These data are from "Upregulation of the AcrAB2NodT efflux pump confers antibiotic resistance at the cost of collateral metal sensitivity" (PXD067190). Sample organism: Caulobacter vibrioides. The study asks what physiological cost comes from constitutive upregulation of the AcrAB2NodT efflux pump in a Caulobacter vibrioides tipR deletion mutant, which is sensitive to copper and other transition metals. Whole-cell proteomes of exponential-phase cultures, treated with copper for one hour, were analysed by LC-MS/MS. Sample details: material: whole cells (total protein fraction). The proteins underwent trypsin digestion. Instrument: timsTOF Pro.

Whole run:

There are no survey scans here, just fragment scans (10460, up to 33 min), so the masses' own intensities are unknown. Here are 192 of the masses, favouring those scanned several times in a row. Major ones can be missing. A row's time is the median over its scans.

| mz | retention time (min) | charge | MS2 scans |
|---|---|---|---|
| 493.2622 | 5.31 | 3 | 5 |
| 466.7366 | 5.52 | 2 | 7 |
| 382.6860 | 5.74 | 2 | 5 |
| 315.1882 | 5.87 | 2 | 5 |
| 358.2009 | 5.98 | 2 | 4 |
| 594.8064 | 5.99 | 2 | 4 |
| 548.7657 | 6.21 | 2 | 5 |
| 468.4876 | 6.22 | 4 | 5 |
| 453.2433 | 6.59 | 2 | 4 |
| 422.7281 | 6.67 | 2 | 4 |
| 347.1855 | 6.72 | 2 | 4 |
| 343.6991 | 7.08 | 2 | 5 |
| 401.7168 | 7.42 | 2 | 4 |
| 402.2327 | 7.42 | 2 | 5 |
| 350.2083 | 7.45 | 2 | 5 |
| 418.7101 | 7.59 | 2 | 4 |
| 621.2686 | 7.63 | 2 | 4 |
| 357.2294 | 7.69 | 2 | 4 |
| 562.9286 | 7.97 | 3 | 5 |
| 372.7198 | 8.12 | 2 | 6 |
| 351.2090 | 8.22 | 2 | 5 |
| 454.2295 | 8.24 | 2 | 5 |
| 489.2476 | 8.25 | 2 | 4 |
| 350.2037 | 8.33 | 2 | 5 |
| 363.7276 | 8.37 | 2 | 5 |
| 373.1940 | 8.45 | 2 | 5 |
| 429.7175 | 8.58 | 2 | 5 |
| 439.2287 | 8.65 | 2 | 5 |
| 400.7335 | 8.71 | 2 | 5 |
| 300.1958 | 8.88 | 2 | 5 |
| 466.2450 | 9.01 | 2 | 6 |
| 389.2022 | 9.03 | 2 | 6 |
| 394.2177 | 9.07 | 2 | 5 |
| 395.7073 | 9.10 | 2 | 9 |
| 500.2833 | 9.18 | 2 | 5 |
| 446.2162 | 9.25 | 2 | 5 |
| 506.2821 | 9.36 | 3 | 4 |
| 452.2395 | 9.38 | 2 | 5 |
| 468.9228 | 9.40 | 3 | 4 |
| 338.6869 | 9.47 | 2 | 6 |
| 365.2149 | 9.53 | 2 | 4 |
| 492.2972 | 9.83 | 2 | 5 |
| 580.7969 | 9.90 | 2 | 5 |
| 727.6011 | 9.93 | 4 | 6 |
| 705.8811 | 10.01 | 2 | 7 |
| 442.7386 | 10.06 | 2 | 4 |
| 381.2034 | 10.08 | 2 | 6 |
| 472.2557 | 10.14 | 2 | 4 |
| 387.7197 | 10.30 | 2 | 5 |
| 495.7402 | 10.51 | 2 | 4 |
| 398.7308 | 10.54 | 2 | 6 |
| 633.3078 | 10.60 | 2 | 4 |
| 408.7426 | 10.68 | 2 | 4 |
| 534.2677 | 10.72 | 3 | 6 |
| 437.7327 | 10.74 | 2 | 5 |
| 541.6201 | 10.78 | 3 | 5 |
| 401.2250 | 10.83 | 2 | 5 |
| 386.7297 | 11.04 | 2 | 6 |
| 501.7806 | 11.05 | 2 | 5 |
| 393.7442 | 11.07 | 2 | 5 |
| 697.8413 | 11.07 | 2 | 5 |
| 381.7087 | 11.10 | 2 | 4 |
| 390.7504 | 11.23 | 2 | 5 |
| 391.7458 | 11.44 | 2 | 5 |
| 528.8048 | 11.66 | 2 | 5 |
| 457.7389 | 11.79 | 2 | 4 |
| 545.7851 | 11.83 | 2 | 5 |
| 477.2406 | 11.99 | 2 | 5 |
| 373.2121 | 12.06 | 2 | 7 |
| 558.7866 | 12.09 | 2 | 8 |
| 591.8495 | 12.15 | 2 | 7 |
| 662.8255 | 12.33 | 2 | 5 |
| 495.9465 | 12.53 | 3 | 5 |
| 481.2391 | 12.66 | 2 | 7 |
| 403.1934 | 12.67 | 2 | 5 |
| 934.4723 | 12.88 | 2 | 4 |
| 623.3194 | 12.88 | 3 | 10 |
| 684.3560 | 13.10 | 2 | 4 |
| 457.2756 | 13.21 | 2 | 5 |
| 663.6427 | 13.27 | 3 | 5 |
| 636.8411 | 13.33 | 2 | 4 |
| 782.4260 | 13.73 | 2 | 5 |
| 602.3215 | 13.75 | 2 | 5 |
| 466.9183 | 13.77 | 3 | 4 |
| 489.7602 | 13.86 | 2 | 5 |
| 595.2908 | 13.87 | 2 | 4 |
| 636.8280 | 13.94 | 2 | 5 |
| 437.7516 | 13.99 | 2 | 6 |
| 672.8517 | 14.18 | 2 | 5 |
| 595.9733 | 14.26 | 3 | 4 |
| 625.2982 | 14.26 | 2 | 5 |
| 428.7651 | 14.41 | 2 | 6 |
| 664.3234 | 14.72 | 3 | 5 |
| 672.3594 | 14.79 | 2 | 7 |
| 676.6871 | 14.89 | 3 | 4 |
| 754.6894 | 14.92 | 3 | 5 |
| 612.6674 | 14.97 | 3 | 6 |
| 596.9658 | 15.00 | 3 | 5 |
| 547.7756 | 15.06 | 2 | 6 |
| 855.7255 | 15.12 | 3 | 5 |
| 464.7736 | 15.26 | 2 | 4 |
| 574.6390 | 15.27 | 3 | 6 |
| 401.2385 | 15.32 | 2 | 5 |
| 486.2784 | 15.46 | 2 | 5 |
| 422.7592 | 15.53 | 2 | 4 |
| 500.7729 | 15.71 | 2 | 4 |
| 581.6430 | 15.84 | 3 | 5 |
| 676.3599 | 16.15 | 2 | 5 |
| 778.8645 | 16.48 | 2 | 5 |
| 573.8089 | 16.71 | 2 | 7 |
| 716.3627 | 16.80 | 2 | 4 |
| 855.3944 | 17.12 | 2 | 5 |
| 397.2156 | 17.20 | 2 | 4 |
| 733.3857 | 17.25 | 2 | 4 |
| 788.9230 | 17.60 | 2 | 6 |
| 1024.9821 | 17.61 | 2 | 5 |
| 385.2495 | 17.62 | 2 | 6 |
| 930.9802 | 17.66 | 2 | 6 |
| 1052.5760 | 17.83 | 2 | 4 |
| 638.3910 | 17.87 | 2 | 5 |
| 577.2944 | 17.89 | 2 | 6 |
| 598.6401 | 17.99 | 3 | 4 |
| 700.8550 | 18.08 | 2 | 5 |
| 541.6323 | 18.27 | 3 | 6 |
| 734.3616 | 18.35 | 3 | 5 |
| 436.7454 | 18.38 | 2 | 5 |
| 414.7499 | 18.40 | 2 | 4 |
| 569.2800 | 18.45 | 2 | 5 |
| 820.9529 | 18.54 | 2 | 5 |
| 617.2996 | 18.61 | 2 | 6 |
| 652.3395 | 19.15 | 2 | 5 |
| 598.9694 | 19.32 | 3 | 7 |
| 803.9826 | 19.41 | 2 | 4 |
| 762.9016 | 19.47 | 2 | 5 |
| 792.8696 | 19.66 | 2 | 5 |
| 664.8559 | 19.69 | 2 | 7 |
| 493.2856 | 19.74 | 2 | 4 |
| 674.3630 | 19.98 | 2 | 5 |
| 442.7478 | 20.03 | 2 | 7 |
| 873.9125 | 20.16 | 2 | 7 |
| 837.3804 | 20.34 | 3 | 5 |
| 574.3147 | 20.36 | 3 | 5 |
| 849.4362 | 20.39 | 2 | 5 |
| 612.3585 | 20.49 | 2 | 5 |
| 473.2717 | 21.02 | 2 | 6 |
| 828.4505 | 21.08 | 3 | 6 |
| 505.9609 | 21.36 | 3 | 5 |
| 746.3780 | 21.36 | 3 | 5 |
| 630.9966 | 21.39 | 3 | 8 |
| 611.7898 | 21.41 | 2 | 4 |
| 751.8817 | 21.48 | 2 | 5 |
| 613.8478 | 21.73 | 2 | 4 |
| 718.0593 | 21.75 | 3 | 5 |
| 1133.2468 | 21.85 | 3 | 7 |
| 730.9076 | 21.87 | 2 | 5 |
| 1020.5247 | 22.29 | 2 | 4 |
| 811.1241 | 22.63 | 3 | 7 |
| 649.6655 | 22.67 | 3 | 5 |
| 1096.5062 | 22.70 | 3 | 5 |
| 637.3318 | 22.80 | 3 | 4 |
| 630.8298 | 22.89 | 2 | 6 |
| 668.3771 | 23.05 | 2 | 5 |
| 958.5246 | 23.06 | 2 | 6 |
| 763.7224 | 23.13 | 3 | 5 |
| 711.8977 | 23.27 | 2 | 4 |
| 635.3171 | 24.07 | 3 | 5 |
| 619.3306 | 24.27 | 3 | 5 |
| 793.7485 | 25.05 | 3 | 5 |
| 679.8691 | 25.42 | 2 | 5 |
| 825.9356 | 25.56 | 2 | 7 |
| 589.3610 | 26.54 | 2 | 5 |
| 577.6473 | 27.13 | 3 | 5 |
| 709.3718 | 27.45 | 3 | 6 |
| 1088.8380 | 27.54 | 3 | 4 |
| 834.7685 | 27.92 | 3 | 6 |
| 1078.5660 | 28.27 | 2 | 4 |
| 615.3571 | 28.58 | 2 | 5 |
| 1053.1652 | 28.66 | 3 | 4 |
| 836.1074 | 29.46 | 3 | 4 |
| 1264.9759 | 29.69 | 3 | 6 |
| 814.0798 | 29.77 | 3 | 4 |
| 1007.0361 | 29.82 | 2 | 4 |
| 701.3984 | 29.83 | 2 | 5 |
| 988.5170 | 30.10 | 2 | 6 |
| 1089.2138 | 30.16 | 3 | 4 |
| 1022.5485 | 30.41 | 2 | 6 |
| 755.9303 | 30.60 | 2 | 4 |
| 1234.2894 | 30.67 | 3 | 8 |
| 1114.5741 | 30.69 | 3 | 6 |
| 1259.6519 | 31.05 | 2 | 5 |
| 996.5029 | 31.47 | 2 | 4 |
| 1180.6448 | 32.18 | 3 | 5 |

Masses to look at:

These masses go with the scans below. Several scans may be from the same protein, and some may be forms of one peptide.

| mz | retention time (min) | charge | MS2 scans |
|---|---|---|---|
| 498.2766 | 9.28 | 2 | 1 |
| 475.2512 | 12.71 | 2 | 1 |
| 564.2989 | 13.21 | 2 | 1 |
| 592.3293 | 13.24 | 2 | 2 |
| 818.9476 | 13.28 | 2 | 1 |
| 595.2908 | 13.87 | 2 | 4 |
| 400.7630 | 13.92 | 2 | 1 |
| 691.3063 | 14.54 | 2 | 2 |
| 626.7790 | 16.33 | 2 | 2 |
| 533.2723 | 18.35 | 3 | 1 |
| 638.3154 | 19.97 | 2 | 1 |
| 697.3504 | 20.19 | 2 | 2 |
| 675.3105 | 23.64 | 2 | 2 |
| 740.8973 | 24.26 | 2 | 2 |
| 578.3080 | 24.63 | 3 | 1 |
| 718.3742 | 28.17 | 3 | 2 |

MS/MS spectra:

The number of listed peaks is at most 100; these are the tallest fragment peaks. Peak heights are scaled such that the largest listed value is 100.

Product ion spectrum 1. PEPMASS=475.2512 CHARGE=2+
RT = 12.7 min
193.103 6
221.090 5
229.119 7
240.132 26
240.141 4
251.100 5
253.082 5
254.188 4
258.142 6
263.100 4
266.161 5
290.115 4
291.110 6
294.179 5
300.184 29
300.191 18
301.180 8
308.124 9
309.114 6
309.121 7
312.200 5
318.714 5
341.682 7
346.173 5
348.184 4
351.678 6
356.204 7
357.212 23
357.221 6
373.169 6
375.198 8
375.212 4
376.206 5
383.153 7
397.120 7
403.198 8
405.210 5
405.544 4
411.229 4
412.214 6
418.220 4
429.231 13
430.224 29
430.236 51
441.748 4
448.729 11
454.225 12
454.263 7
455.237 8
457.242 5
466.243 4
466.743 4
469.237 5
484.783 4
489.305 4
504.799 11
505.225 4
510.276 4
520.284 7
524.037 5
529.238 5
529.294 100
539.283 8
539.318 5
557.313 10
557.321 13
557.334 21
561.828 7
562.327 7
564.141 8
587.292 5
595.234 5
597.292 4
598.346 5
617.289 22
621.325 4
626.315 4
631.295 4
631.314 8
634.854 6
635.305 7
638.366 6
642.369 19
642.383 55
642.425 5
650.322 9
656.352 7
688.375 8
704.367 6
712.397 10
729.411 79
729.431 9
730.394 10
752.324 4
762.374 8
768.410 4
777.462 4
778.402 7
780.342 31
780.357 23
Likeliest peptide: GYSLVEKPG
Confidence in the match: strong
Other possibilities: none
From: Small ribosomal subunit protein uS8 (rpsH, Q9A8T9)
Annotation:
529.29 y5
729.41 y7
642.38 y6
430.22 y4
357.21 int. VEK
300.19 int. SLV
429.23 b8-17^2+
712.40 y7-17
308.12 b3
631.31 b6-18
403.20 b4-18
520.28 b5
454.26 int. VEKP
356.20 y7-18^2+
412.21 y4-18
221.09 b2
466.74 prec-17^2+
290.12 b3-18
466.24 prec-18^2+

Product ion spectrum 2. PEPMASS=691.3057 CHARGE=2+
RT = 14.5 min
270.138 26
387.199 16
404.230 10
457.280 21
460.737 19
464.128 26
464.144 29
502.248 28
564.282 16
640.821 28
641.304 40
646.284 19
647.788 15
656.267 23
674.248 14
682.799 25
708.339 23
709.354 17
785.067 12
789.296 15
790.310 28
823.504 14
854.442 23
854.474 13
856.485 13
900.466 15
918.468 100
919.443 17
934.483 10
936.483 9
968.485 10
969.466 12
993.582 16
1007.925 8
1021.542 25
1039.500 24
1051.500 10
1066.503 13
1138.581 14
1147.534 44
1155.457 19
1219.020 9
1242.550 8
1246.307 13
Likeliest peptide: SM(ox)NDPLSDM(ox)IAR
Confidence in the match: strong
Other possibilities: none
From: Small ribosomal subunit protein uS8 (rpsH, Q9A8T9)
Annotation:
918.47 y8
1147.53 y10
464.14 b4
682.80 prec-17^2+
708.34 y6
656.27 b6-18
900.47 y8-18
647.79 y11^2+
854.47 y8-64

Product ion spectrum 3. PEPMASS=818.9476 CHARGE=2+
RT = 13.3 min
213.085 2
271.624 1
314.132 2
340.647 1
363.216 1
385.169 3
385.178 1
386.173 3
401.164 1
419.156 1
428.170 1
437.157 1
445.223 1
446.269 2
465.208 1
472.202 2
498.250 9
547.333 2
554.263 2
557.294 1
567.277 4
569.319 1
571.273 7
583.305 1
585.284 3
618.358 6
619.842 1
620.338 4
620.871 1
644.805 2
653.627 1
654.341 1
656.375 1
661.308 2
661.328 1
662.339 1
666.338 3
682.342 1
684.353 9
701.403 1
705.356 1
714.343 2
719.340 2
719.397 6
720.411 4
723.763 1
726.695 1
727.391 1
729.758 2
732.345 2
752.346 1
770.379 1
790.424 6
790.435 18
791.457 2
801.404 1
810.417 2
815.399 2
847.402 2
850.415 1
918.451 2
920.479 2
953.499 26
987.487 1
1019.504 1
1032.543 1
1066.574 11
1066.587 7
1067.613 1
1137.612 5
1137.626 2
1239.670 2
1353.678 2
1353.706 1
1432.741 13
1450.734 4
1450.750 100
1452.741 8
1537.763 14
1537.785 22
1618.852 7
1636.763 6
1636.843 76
Likeliest peptide: none found

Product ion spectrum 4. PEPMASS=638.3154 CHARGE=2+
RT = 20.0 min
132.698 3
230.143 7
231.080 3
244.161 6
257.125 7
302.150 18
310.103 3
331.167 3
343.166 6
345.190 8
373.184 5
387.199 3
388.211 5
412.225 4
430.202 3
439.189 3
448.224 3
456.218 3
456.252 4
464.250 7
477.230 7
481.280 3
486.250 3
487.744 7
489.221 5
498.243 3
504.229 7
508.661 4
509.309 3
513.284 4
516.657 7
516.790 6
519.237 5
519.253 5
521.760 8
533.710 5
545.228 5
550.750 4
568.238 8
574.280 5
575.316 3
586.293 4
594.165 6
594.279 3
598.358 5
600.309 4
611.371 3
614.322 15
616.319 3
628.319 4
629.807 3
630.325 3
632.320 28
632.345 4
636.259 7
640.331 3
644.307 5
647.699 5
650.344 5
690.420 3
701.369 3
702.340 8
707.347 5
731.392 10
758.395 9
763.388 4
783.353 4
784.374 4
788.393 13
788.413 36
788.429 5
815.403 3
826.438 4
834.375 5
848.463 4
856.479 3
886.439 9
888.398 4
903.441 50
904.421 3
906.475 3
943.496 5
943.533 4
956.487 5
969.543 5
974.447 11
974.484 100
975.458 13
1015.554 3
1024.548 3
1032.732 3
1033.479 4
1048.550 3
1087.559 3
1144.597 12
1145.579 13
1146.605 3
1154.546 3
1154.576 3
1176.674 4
Likeliest peptide: MGIADGVLEADGK
Confidence in the match: very strong
Other possibilities: none
From: 3-hydroxydecanoyl-[acyl-carrier-protein] dehydratase (fabA, Q9A246)
Annotation:
974.48 y10
903.44 y9
788.41 y8
632.32 y6
302.15 b3
614.32 y6-18
1144.60 y12
731.39 y7
886.44 b9
487.74 y10^2+
644.31 b7
519.24 y5
956.49 y10-18
373.18 b4
545.23 b6
629.81 prec-17^2+
1087.56 y11

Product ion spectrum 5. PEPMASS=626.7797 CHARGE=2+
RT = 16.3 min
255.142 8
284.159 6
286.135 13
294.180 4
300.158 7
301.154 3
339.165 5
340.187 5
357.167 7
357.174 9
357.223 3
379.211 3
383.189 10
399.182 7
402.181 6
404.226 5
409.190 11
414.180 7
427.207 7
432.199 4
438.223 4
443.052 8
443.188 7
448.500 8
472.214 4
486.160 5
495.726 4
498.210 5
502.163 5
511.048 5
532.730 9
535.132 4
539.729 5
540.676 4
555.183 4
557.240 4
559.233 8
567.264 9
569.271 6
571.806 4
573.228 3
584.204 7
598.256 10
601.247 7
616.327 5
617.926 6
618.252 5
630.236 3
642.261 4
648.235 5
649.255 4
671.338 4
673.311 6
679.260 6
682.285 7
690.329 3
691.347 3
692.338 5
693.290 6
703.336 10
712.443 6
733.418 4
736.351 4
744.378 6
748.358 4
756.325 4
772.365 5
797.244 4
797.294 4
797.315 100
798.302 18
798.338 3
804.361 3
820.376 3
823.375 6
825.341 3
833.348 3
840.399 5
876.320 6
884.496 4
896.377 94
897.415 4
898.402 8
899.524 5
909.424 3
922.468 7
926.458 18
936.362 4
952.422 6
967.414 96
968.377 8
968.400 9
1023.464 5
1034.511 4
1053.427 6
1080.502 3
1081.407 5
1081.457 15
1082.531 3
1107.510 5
Likeliest peptide: GDIAVDDASMMK
Confidence in the match: very strong
Other possibilities: none
From: NADH-quinone oxidoreductase subunit K (nuoK, Q9A6Y6)
Annotation:
797.32 y7
967.41 y9
896.38 y8
286.14 b3
409.19 y3
567.26 y5
357.17 b4
682.29 y6
339.17 b4-18
1080.50 y10

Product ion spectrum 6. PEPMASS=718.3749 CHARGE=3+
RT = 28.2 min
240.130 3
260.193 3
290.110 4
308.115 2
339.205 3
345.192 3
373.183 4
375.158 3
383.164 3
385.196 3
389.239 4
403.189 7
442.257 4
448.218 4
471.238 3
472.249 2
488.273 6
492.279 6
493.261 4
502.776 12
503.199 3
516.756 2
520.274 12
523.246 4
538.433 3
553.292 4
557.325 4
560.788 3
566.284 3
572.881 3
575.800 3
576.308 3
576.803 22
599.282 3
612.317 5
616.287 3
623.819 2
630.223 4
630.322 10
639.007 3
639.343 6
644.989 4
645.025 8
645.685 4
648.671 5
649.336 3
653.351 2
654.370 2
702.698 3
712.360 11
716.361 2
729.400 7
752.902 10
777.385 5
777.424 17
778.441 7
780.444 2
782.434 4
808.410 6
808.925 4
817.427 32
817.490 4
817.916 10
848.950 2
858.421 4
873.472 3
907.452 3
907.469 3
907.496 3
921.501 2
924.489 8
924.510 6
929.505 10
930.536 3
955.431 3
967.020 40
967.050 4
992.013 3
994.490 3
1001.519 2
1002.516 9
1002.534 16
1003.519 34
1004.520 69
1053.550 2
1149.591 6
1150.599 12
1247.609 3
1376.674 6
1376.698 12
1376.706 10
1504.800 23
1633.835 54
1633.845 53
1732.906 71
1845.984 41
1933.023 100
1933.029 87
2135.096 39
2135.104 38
Against scan 1, the neutral mass is about 1203.62 Da heavier. Recurring here: that scan's b5. Moved by the same mass: scan 1's y4 to 1633.85 (y14 here), y5 to 1732.91 (y15 here), y6 to 1845.98 (y16 here), y7 to 1933.03 (y17 here).
Likeliest peptide: GYSLVEKPGAFPEFEIELK
Confidence in the match: very strong
Other possibilities: none
From: Small ribosomal subunit protein uS8 (rpsH, Q9A8T9)
Annotation:
1933.03 y17
1732.91 y15
1004.52 y8
1633.85 y14
1845.98 y16
967.02 y17^2+
817.43 y14^2+
1504.80 y13
777.42 b7
1002.53 b10
520.27 b5
502.78 y8^2+
712.36 prec-18^3+
1376.71 y12
752.90 y13^2+
778.44 y6
492.28 a5
808.41 y14-18^2+
1149.59 b11
493.26 b10-17^2+
373.18 int. PGAF
389.24 y3
808.93 y14-17^2+
290.11 b3-18
599.28 int. PGAFPE
907.47 y7
260.19 y2
576.31 y9^2+
623.82 b12^2+

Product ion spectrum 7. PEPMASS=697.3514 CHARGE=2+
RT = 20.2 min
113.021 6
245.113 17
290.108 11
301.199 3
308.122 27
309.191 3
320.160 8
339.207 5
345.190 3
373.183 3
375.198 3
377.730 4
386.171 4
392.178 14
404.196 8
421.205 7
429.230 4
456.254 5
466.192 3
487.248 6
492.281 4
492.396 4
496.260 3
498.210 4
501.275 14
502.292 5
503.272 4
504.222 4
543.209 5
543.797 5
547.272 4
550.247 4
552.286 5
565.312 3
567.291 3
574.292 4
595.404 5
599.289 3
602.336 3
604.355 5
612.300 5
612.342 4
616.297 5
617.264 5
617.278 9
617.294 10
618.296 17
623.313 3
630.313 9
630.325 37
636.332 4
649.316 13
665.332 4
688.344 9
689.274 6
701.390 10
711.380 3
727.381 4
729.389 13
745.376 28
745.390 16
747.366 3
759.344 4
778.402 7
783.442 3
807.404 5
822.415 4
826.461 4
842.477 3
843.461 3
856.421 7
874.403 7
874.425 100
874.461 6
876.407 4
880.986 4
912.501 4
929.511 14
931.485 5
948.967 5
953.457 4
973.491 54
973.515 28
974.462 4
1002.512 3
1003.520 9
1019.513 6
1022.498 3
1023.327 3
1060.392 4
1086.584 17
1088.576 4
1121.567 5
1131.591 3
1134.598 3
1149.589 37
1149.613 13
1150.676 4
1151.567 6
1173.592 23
Against scan 1, this peptide measures about 444.20 Da heavier. Recurring here: scan 1's b3. Shifted by that mass: scan 1's y4 to 874.43 (y8 here), y5 to 973.49 (y9 here), y6 to 1086.58 (y10 here), y7 to 1173.59 (y11 here).
Likeliest peptide: GYSLVEKPGAFPE
Confidence in the match: very strong
Other possibilities: none
From: Small ribosomal subunit protein uS8 (rpsH, Q9A8T9)
Annotation:
874.43 y8
973.49 y9
1149.59 b11
308.12 b3
1173.59 y11
245.11 y2
1086.58 y10
745.39 y7
392.18 y3
649.32 b6
290.11 b3-18
617.29 y6
688.34 prec-18^2+
856.42 y8-18
421.21 b4
874.46 b8
487.25 y9^2+
543.80 y10^2+
931.49 b9
429.23 b8-17^2+
727.38 y7-18
373.18 int. PGAF
599.29 y6-18
1002.51 b10
1131.59 b11-18

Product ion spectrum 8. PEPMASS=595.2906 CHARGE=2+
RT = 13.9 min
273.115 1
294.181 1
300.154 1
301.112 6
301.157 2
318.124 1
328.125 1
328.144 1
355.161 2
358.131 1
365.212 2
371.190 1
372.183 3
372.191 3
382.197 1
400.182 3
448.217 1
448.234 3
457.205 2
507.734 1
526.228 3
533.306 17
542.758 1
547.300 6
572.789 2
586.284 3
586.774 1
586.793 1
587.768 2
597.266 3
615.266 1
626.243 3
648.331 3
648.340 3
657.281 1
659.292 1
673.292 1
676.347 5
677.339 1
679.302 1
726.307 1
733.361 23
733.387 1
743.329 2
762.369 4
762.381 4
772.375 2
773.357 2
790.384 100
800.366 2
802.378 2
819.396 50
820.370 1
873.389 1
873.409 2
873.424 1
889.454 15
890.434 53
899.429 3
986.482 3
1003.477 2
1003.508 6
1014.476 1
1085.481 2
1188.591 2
Likeliest peptide: DANVGGEVLC(cam)R
Confidence in the match: strong
Other possibilities: none
From: Small ribosomal subunit protein uS8 (rpsH, Q9A8T9)
Annotation:
790.38 y7
733.36 y6
889.45 y8
301.11 b3
1003.51 y9
547.30 y4
676.35 y5
626.24 b7-17
400.18 b4
986.48 y9-17
586.28 prec-18^2+
448.23 y3
773.36 y7-17
457.21 b5
772.38 y7-18
273.12 a3
318.12 y2-17
586.77 prec-17^2+

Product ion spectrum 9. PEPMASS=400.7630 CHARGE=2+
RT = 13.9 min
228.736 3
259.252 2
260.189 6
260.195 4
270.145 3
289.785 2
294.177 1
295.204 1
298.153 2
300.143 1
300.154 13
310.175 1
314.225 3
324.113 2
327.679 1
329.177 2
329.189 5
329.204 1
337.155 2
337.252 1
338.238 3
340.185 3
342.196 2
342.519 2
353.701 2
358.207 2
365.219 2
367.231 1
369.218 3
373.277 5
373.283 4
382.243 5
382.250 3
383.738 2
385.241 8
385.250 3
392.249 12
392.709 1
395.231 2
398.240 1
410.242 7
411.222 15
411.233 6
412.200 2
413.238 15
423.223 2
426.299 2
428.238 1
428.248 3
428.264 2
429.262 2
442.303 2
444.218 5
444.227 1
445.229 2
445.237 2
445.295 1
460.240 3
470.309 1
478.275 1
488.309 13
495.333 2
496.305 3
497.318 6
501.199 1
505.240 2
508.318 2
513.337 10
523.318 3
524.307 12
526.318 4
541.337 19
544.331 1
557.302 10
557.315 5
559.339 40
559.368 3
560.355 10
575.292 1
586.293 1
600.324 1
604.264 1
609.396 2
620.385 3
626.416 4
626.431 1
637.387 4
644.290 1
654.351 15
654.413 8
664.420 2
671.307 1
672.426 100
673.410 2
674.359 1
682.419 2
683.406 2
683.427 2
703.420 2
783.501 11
Likeliest peptide: KIADILK
Confidence in the match: weak
Other possibilities: KLADILK (weak)
From: Biotin carboxyl carrier protein of acetyl-CoA carboxylase (B7Z12_16175, A0A258CY28)
Annotation, taking the likeliest candidate:
672.43 y6
559.34 y5
541.34 b5
411.22 b4-17
413.24 int. IADI
488.31 y4
300.15 int. IAD
524.31 b5-17
392.25 prec-17^2+
513.34 a5
654.41 b6
410.24 b4-18
260.20 y2
626.42 a6
373.28 y3
637.39 b6-17
523.32 b5-18
428.25 b4
Probable second peptide in the scan: FPIDGPR (2+, m/z 401.21): y3 329.19, y4 444.22, y5 557.30, y6 654.35

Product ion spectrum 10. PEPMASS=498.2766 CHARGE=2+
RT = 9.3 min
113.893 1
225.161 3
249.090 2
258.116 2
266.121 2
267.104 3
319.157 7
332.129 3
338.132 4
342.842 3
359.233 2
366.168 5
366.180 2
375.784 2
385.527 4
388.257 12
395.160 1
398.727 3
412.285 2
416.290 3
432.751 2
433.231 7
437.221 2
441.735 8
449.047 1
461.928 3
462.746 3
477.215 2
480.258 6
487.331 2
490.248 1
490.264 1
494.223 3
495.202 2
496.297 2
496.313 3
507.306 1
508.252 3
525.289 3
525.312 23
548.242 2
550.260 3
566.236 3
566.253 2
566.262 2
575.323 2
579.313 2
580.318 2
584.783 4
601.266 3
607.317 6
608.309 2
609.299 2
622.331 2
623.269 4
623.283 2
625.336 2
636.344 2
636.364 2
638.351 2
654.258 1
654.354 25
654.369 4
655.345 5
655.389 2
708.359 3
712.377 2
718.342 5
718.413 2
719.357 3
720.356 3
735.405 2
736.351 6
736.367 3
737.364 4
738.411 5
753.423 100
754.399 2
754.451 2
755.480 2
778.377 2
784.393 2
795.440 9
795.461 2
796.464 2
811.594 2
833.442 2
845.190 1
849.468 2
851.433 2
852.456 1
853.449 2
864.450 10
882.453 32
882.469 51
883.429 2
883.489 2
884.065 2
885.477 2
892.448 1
Likeliest peptide: IEVEHAGLK
Confidence in the match: very strong
Other possibilities: none
From: Biotin carboxyl carrier protein of acetyl-CoA carboxylase (B7Z12_16175, A0A258CY28)
Annotation:
753.42 y7
882.47 y8
654.35 y6
525.31 y5
388.26 y4
864.45 y8-18
441.74 y8^2+
433.23 y8-17^2+
718.34 b7-18
736.37 b7
636.34 y6-18
608.31 b5
735.41 y7-18

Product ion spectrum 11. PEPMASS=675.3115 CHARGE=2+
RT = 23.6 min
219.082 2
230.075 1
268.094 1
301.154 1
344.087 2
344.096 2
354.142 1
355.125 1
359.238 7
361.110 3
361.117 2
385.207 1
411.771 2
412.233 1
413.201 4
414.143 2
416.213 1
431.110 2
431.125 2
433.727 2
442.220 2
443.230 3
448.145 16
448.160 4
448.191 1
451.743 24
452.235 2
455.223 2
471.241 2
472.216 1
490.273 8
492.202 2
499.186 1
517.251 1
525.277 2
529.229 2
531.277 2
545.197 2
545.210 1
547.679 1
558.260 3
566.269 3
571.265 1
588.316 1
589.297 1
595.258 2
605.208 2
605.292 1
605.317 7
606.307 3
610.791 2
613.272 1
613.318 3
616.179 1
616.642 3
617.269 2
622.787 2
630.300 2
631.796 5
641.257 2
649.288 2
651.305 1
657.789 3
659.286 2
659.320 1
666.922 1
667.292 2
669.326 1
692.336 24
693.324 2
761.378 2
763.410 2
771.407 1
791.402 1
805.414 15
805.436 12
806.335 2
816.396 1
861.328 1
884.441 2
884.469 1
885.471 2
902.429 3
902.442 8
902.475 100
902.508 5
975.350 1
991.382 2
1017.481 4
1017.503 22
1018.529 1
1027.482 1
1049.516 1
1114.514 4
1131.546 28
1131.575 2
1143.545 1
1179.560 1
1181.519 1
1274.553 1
Likeliest peptide: SMNDPLSDMIAR
Confidence in the match: very strong
Other possibilities: none
From: Small ribosomal subunit protein uS8 (rpsH, Q9A8T9)
Annotation:
902.48 y8
1131.55 y10
692.34 y6
451.74 y8^2+
1017.50 y9
448.15 b4
805.41 y7
490.27 y4
359.24 y3
605.32 y5
631.80 y11^2+
1114.51 y10-17
413.20 int. DPLS
566.27 y10^2+
443.23 y8-17^2+
545.20 b5
641.26 b6-17
431.13 b4-17
219.08 b2
622.79 y11-18^2+
991.38 b9
361.12 int. MND
230.08 int. ND
884.47 y8-18

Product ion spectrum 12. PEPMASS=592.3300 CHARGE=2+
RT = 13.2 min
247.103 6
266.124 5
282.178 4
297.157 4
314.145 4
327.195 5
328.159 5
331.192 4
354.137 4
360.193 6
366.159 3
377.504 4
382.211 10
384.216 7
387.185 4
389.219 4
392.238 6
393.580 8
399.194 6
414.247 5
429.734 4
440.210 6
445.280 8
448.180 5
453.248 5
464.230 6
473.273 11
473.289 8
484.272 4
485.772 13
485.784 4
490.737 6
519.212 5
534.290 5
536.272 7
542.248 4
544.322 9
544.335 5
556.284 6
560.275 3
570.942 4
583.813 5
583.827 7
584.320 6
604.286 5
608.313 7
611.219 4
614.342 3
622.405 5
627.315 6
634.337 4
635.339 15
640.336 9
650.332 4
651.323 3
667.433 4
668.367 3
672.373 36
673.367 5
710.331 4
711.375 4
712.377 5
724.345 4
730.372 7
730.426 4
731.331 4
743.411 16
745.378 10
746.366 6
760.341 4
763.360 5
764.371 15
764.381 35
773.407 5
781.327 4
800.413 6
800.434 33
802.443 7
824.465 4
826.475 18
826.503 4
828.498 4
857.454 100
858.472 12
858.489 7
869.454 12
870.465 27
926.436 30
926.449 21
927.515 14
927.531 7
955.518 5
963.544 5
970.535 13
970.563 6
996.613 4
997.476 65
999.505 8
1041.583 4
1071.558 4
Likeliest peptide: AAAIGGAQALGAGR
Confidence in the match: weak
Other possibilities: AAALGGAQALGAGR (weak)
From: Formimidoylglutamate deiminase (CA606_10675, A0A290MWL7)
Annotation, taking the likeliest candidate:
857.45 y10
672.37 y7
800.43 y9
743.41 y8
970.54 y11
485.77 y11^2+
544.32 y6
640.34 b8
473.29 y5
384.22 b5
584.32 prec-17^2+ isotope
360.19 y4
583.81 prec-17^2+
328.16 int. GAQA
327.20 b4
711.38 b9
1041.58 y12
824.47 b10
314.15 int. GGAQ

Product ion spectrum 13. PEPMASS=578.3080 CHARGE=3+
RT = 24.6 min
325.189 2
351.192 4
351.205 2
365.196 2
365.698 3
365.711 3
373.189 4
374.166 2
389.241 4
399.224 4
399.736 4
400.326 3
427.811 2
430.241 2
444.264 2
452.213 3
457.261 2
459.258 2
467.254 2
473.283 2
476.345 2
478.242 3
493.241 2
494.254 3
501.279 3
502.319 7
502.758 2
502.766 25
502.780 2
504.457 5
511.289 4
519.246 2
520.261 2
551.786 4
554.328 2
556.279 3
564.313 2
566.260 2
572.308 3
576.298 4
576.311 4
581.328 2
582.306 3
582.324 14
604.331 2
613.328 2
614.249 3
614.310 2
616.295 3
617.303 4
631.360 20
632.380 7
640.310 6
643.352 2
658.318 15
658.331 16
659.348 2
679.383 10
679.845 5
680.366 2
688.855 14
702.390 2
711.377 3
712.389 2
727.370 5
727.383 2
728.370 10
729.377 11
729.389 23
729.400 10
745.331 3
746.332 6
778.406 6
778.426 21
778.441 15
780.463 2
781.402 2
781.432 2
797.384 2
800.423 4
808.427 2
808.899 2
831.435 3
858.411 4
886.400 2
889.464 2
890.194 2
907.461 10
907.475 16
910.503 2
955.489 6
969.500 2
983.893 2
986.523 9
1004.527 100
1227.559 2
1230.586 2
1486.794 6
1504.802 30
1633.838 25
Compared with scan 6, the neutral mass is about 420.20 Da lighter. Recurring here: scan 6's y3, y6, y7, y8, y8^2+, y9^2+, y13 and y14. Moved by the same mass: scan 6's b10 to 582.32 (b6 here), b11 to 729.39 (b7 here).
Likeliest peptide: VEKPGAFPEFEIELK
Confidence in the match: very strong
Other possibilities: none
From: Small ribosomal subunit protein uS8 (rpsH, Q9A8T9)
Annotation:
1004.53 y8
1504.80 y13
502.77 y8^2+
1633.84 y14
729.39 b7
631.36 y5
907.48 y7
778.44 y6
688.86 y12^2+
582.32 b6
728.37 b13-18^2+
986.52 y8-18
502.32 y4
955.49 b9
1486.79 y13-18
679.85 y12-18^2+
576.30 y9^2+
511.29 b5
389.24 y3
551.79 b10^2+
494.25 b5-17
572.31 prec-18^3+
711.38 b7-18
478.24 b9^2+
616.30 b11^2+
745.33 int. PEFEIE
808.43 b8-18
889.46 y7-18
365.20 b7^2+
554.33 a6
564.31 b6-18
519.25 int. EFEI
808.90 y14-17^2+

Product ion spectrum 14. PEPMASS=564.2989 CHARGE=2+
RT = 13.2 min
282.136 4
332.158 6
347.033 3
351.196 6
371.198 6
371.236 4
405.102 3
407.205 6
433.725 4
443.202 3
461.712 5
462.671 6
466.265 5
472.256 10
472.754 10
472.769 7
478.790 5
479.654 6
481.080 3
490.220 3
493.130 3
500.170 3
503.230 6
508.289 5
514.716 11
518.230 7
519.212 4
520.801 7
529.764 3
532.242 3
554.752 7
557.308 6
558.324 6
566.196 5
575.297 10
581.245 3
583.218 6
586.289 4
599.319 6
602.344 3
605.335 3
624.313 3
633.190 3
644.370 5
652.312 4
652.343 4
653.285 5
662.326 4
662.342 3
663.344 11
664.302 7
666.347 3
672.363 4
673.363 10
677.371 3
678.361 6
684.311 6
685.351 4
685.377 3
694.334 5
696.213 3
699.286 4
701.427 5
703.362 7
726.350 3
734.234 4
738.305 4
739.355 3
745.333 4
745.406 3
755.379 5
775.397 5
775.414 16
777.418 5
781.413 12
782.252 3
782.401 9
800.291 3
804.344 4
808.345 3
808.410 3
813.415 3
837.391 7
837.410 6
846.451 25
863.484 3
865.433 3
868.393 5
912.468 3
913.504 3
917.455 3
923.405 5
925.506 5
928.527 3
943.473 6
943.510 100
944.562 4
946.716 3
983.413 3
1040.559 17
Likeliest peptide: SPPALSGEEIK
Confidence in the match: very strong
Other possibilities: none
From: Copper-binding protein (B7Z12_09175, A0A258D7J9)
Annotation:
943.51 y9
846.45 y8
1040.56 y10
775.41 y7
472.75 y9^2+ isotope
575.30 y5
472.26 y9^2+
925.51 y9-18
868.39 b9
466.27 b5
662.34 y6
739.36 b8

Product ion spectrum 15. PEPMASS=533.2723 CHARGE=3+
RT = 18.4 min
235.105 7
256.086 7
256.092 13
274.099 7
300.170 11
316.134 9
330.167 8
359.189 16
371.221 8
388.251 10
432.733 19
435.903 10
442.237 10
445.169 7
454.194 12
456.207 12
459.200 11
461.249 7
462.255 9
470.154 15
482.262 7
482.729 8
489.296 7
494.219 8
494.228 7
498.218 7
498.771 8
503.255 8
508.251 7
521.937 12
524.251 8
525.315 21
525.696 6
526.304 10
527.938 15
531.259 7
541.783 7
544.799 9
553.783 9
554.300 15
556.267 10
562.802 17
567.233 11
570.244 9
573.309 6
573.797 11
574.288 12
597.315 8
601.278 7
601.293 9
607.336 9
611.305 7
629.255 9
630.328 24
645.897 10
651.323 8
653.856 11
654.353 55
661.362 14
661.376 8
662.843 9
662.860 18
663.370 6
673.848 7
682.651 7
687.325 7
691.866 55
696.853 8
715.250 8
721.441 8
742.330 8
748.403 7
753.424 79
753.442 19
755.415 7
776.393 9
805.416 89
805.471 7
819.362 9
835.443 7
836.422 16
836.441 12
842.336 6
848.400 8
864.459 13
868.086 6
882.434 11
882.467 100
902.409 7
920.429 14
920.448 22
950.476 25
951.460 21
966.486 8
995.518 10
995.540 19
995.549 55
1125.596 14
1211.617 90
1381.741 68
Compared with scan 10, this peptide measures about 602.26 Da heavier. Shared peaks include scan 10's y4, y5, y6, y7 and y8.
Likeliest peptide: DTGLSEIEVEHAGLK
Confidence in the match: very strong
Other possibilities: none
From: Biotin carboxyl carrier protein of acetyl-CoA carboxylase (B7Z12_16175, A0A258CY28)
Annotation:
882.47 y8
1211.62 y11
753.42 y7
1381.74 y13
654.35 y6
995.55 y9
525.32 y5
432.73 y8-18^2+
662.86 y12^2+
562.80 y10^2+
359.19 int. TGLS
256.09 b3-18
864.46 y8-18
456.21 b5-18
653.86 y12-18^2+
388.25 y4
597.32 y11-18^2+
330.17 int. LSE
274.10 b3
461.25 y13^3+

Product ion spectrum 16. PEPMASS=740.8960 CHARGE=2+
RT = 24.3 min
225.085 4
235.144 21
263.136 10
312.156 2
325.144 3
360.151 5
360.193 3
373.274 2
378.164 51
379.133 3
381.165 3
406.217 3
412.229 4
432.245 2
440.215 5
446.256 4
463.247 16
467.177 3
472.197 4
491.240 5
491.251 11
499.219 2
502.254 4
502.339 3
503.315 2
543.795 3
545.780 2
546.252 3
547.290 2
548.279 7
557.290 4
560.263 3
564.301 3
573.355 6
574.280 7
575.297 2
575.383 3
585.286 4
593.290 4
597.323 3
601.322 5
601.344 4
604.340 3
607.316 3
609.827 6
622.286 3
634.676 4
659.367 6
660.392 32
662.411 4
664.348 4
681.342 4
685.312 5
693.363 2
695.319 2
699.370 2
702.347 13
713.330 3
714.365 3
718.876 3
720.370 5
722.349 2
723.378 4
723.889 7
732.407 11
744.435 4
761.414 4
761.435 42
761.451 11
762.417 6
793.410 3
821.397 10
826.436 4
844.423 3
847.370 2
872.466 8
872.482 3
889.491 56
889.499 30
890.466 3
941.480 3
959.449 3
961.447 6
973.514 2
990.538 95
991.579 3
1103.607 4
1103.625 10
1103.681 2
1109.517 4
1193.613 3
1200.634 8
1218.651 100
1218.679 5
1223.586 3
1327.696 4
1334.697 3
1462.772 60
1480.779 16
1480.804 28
Likeliest peptide: unknown

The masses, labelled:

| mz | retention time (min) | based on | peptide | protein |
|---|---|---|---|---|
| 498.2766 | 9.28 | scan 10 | IEVEHAGLK | Biotin carboxyl carrier protein of acetyl-CoA carboxylase (A0A258CY28) |
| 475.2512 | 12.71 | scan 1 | GYSLVEKPG | rpsH |
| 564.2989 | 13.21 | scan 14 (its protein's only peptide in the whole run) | SPPALSGEEIK | Copper-binding protein (A0A258D7J9) (rests on one peptide) |
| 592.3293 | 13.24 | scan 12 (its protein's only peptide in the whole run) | AAAIGGAQALGAGR (I or L uncertain) | Formimidoylglutamate deiminase (A0A290MWL7) (rests on one peptide) |
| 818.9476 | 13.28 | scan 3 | no label | - |
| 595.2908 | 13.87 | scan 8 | DANVGGEVLC(cam)R | rpsH |
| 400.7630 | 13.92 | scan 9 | KIADILK (I or L uncertain) | Biotin carboxyl carrier protein of acetyl-CoA carboxylase (A0A258CY28) |
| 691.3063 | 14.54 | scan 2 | SM(ox)NDPLSDM(ox)IAR | rpsH |
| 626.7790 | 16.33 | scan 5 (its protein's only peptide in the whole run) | GDIAVDDASMMK | nuoK (rests on one peptide) |
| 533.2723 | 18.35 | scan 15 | DTGLSEIEVEHAGLK | Biotin carboxyl carrier protein of acetyl-CoA carboxylase (A0A258CY28) |
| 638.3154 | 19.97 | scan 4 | MGIADGVLEADGK | fabA |
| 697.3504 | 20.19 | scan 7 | GYSLVEKPGAFPE | rpsH |
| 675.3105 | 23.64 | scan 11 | SMNDPLSDMIAR | rpsH |
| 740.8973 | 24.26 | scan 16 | no label | - |
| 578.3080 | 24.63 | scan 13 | VEKPGAFPEFEIELK | rpsH |
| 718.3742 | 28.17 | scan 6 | GYSLVEKPGAFPEFEIELK | rpsH |

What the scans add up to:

- Scans 1, 2, 6, 7, 8, 11 and 13: 6 peptides of Small ribosomal subunit protein uS8 (rpsH, Q9A8T9). These scans cover residues 2-13, 48-66 and 120-130 of its 132 residues.
- Scans 9, 10 and 15: 3 peptides of Biotin carboxyl carrier protein of acetyl-CoA carboxylase (B7Z12_16175, A0A258CY28). These scans cover residues 23-44 of its 170 residues.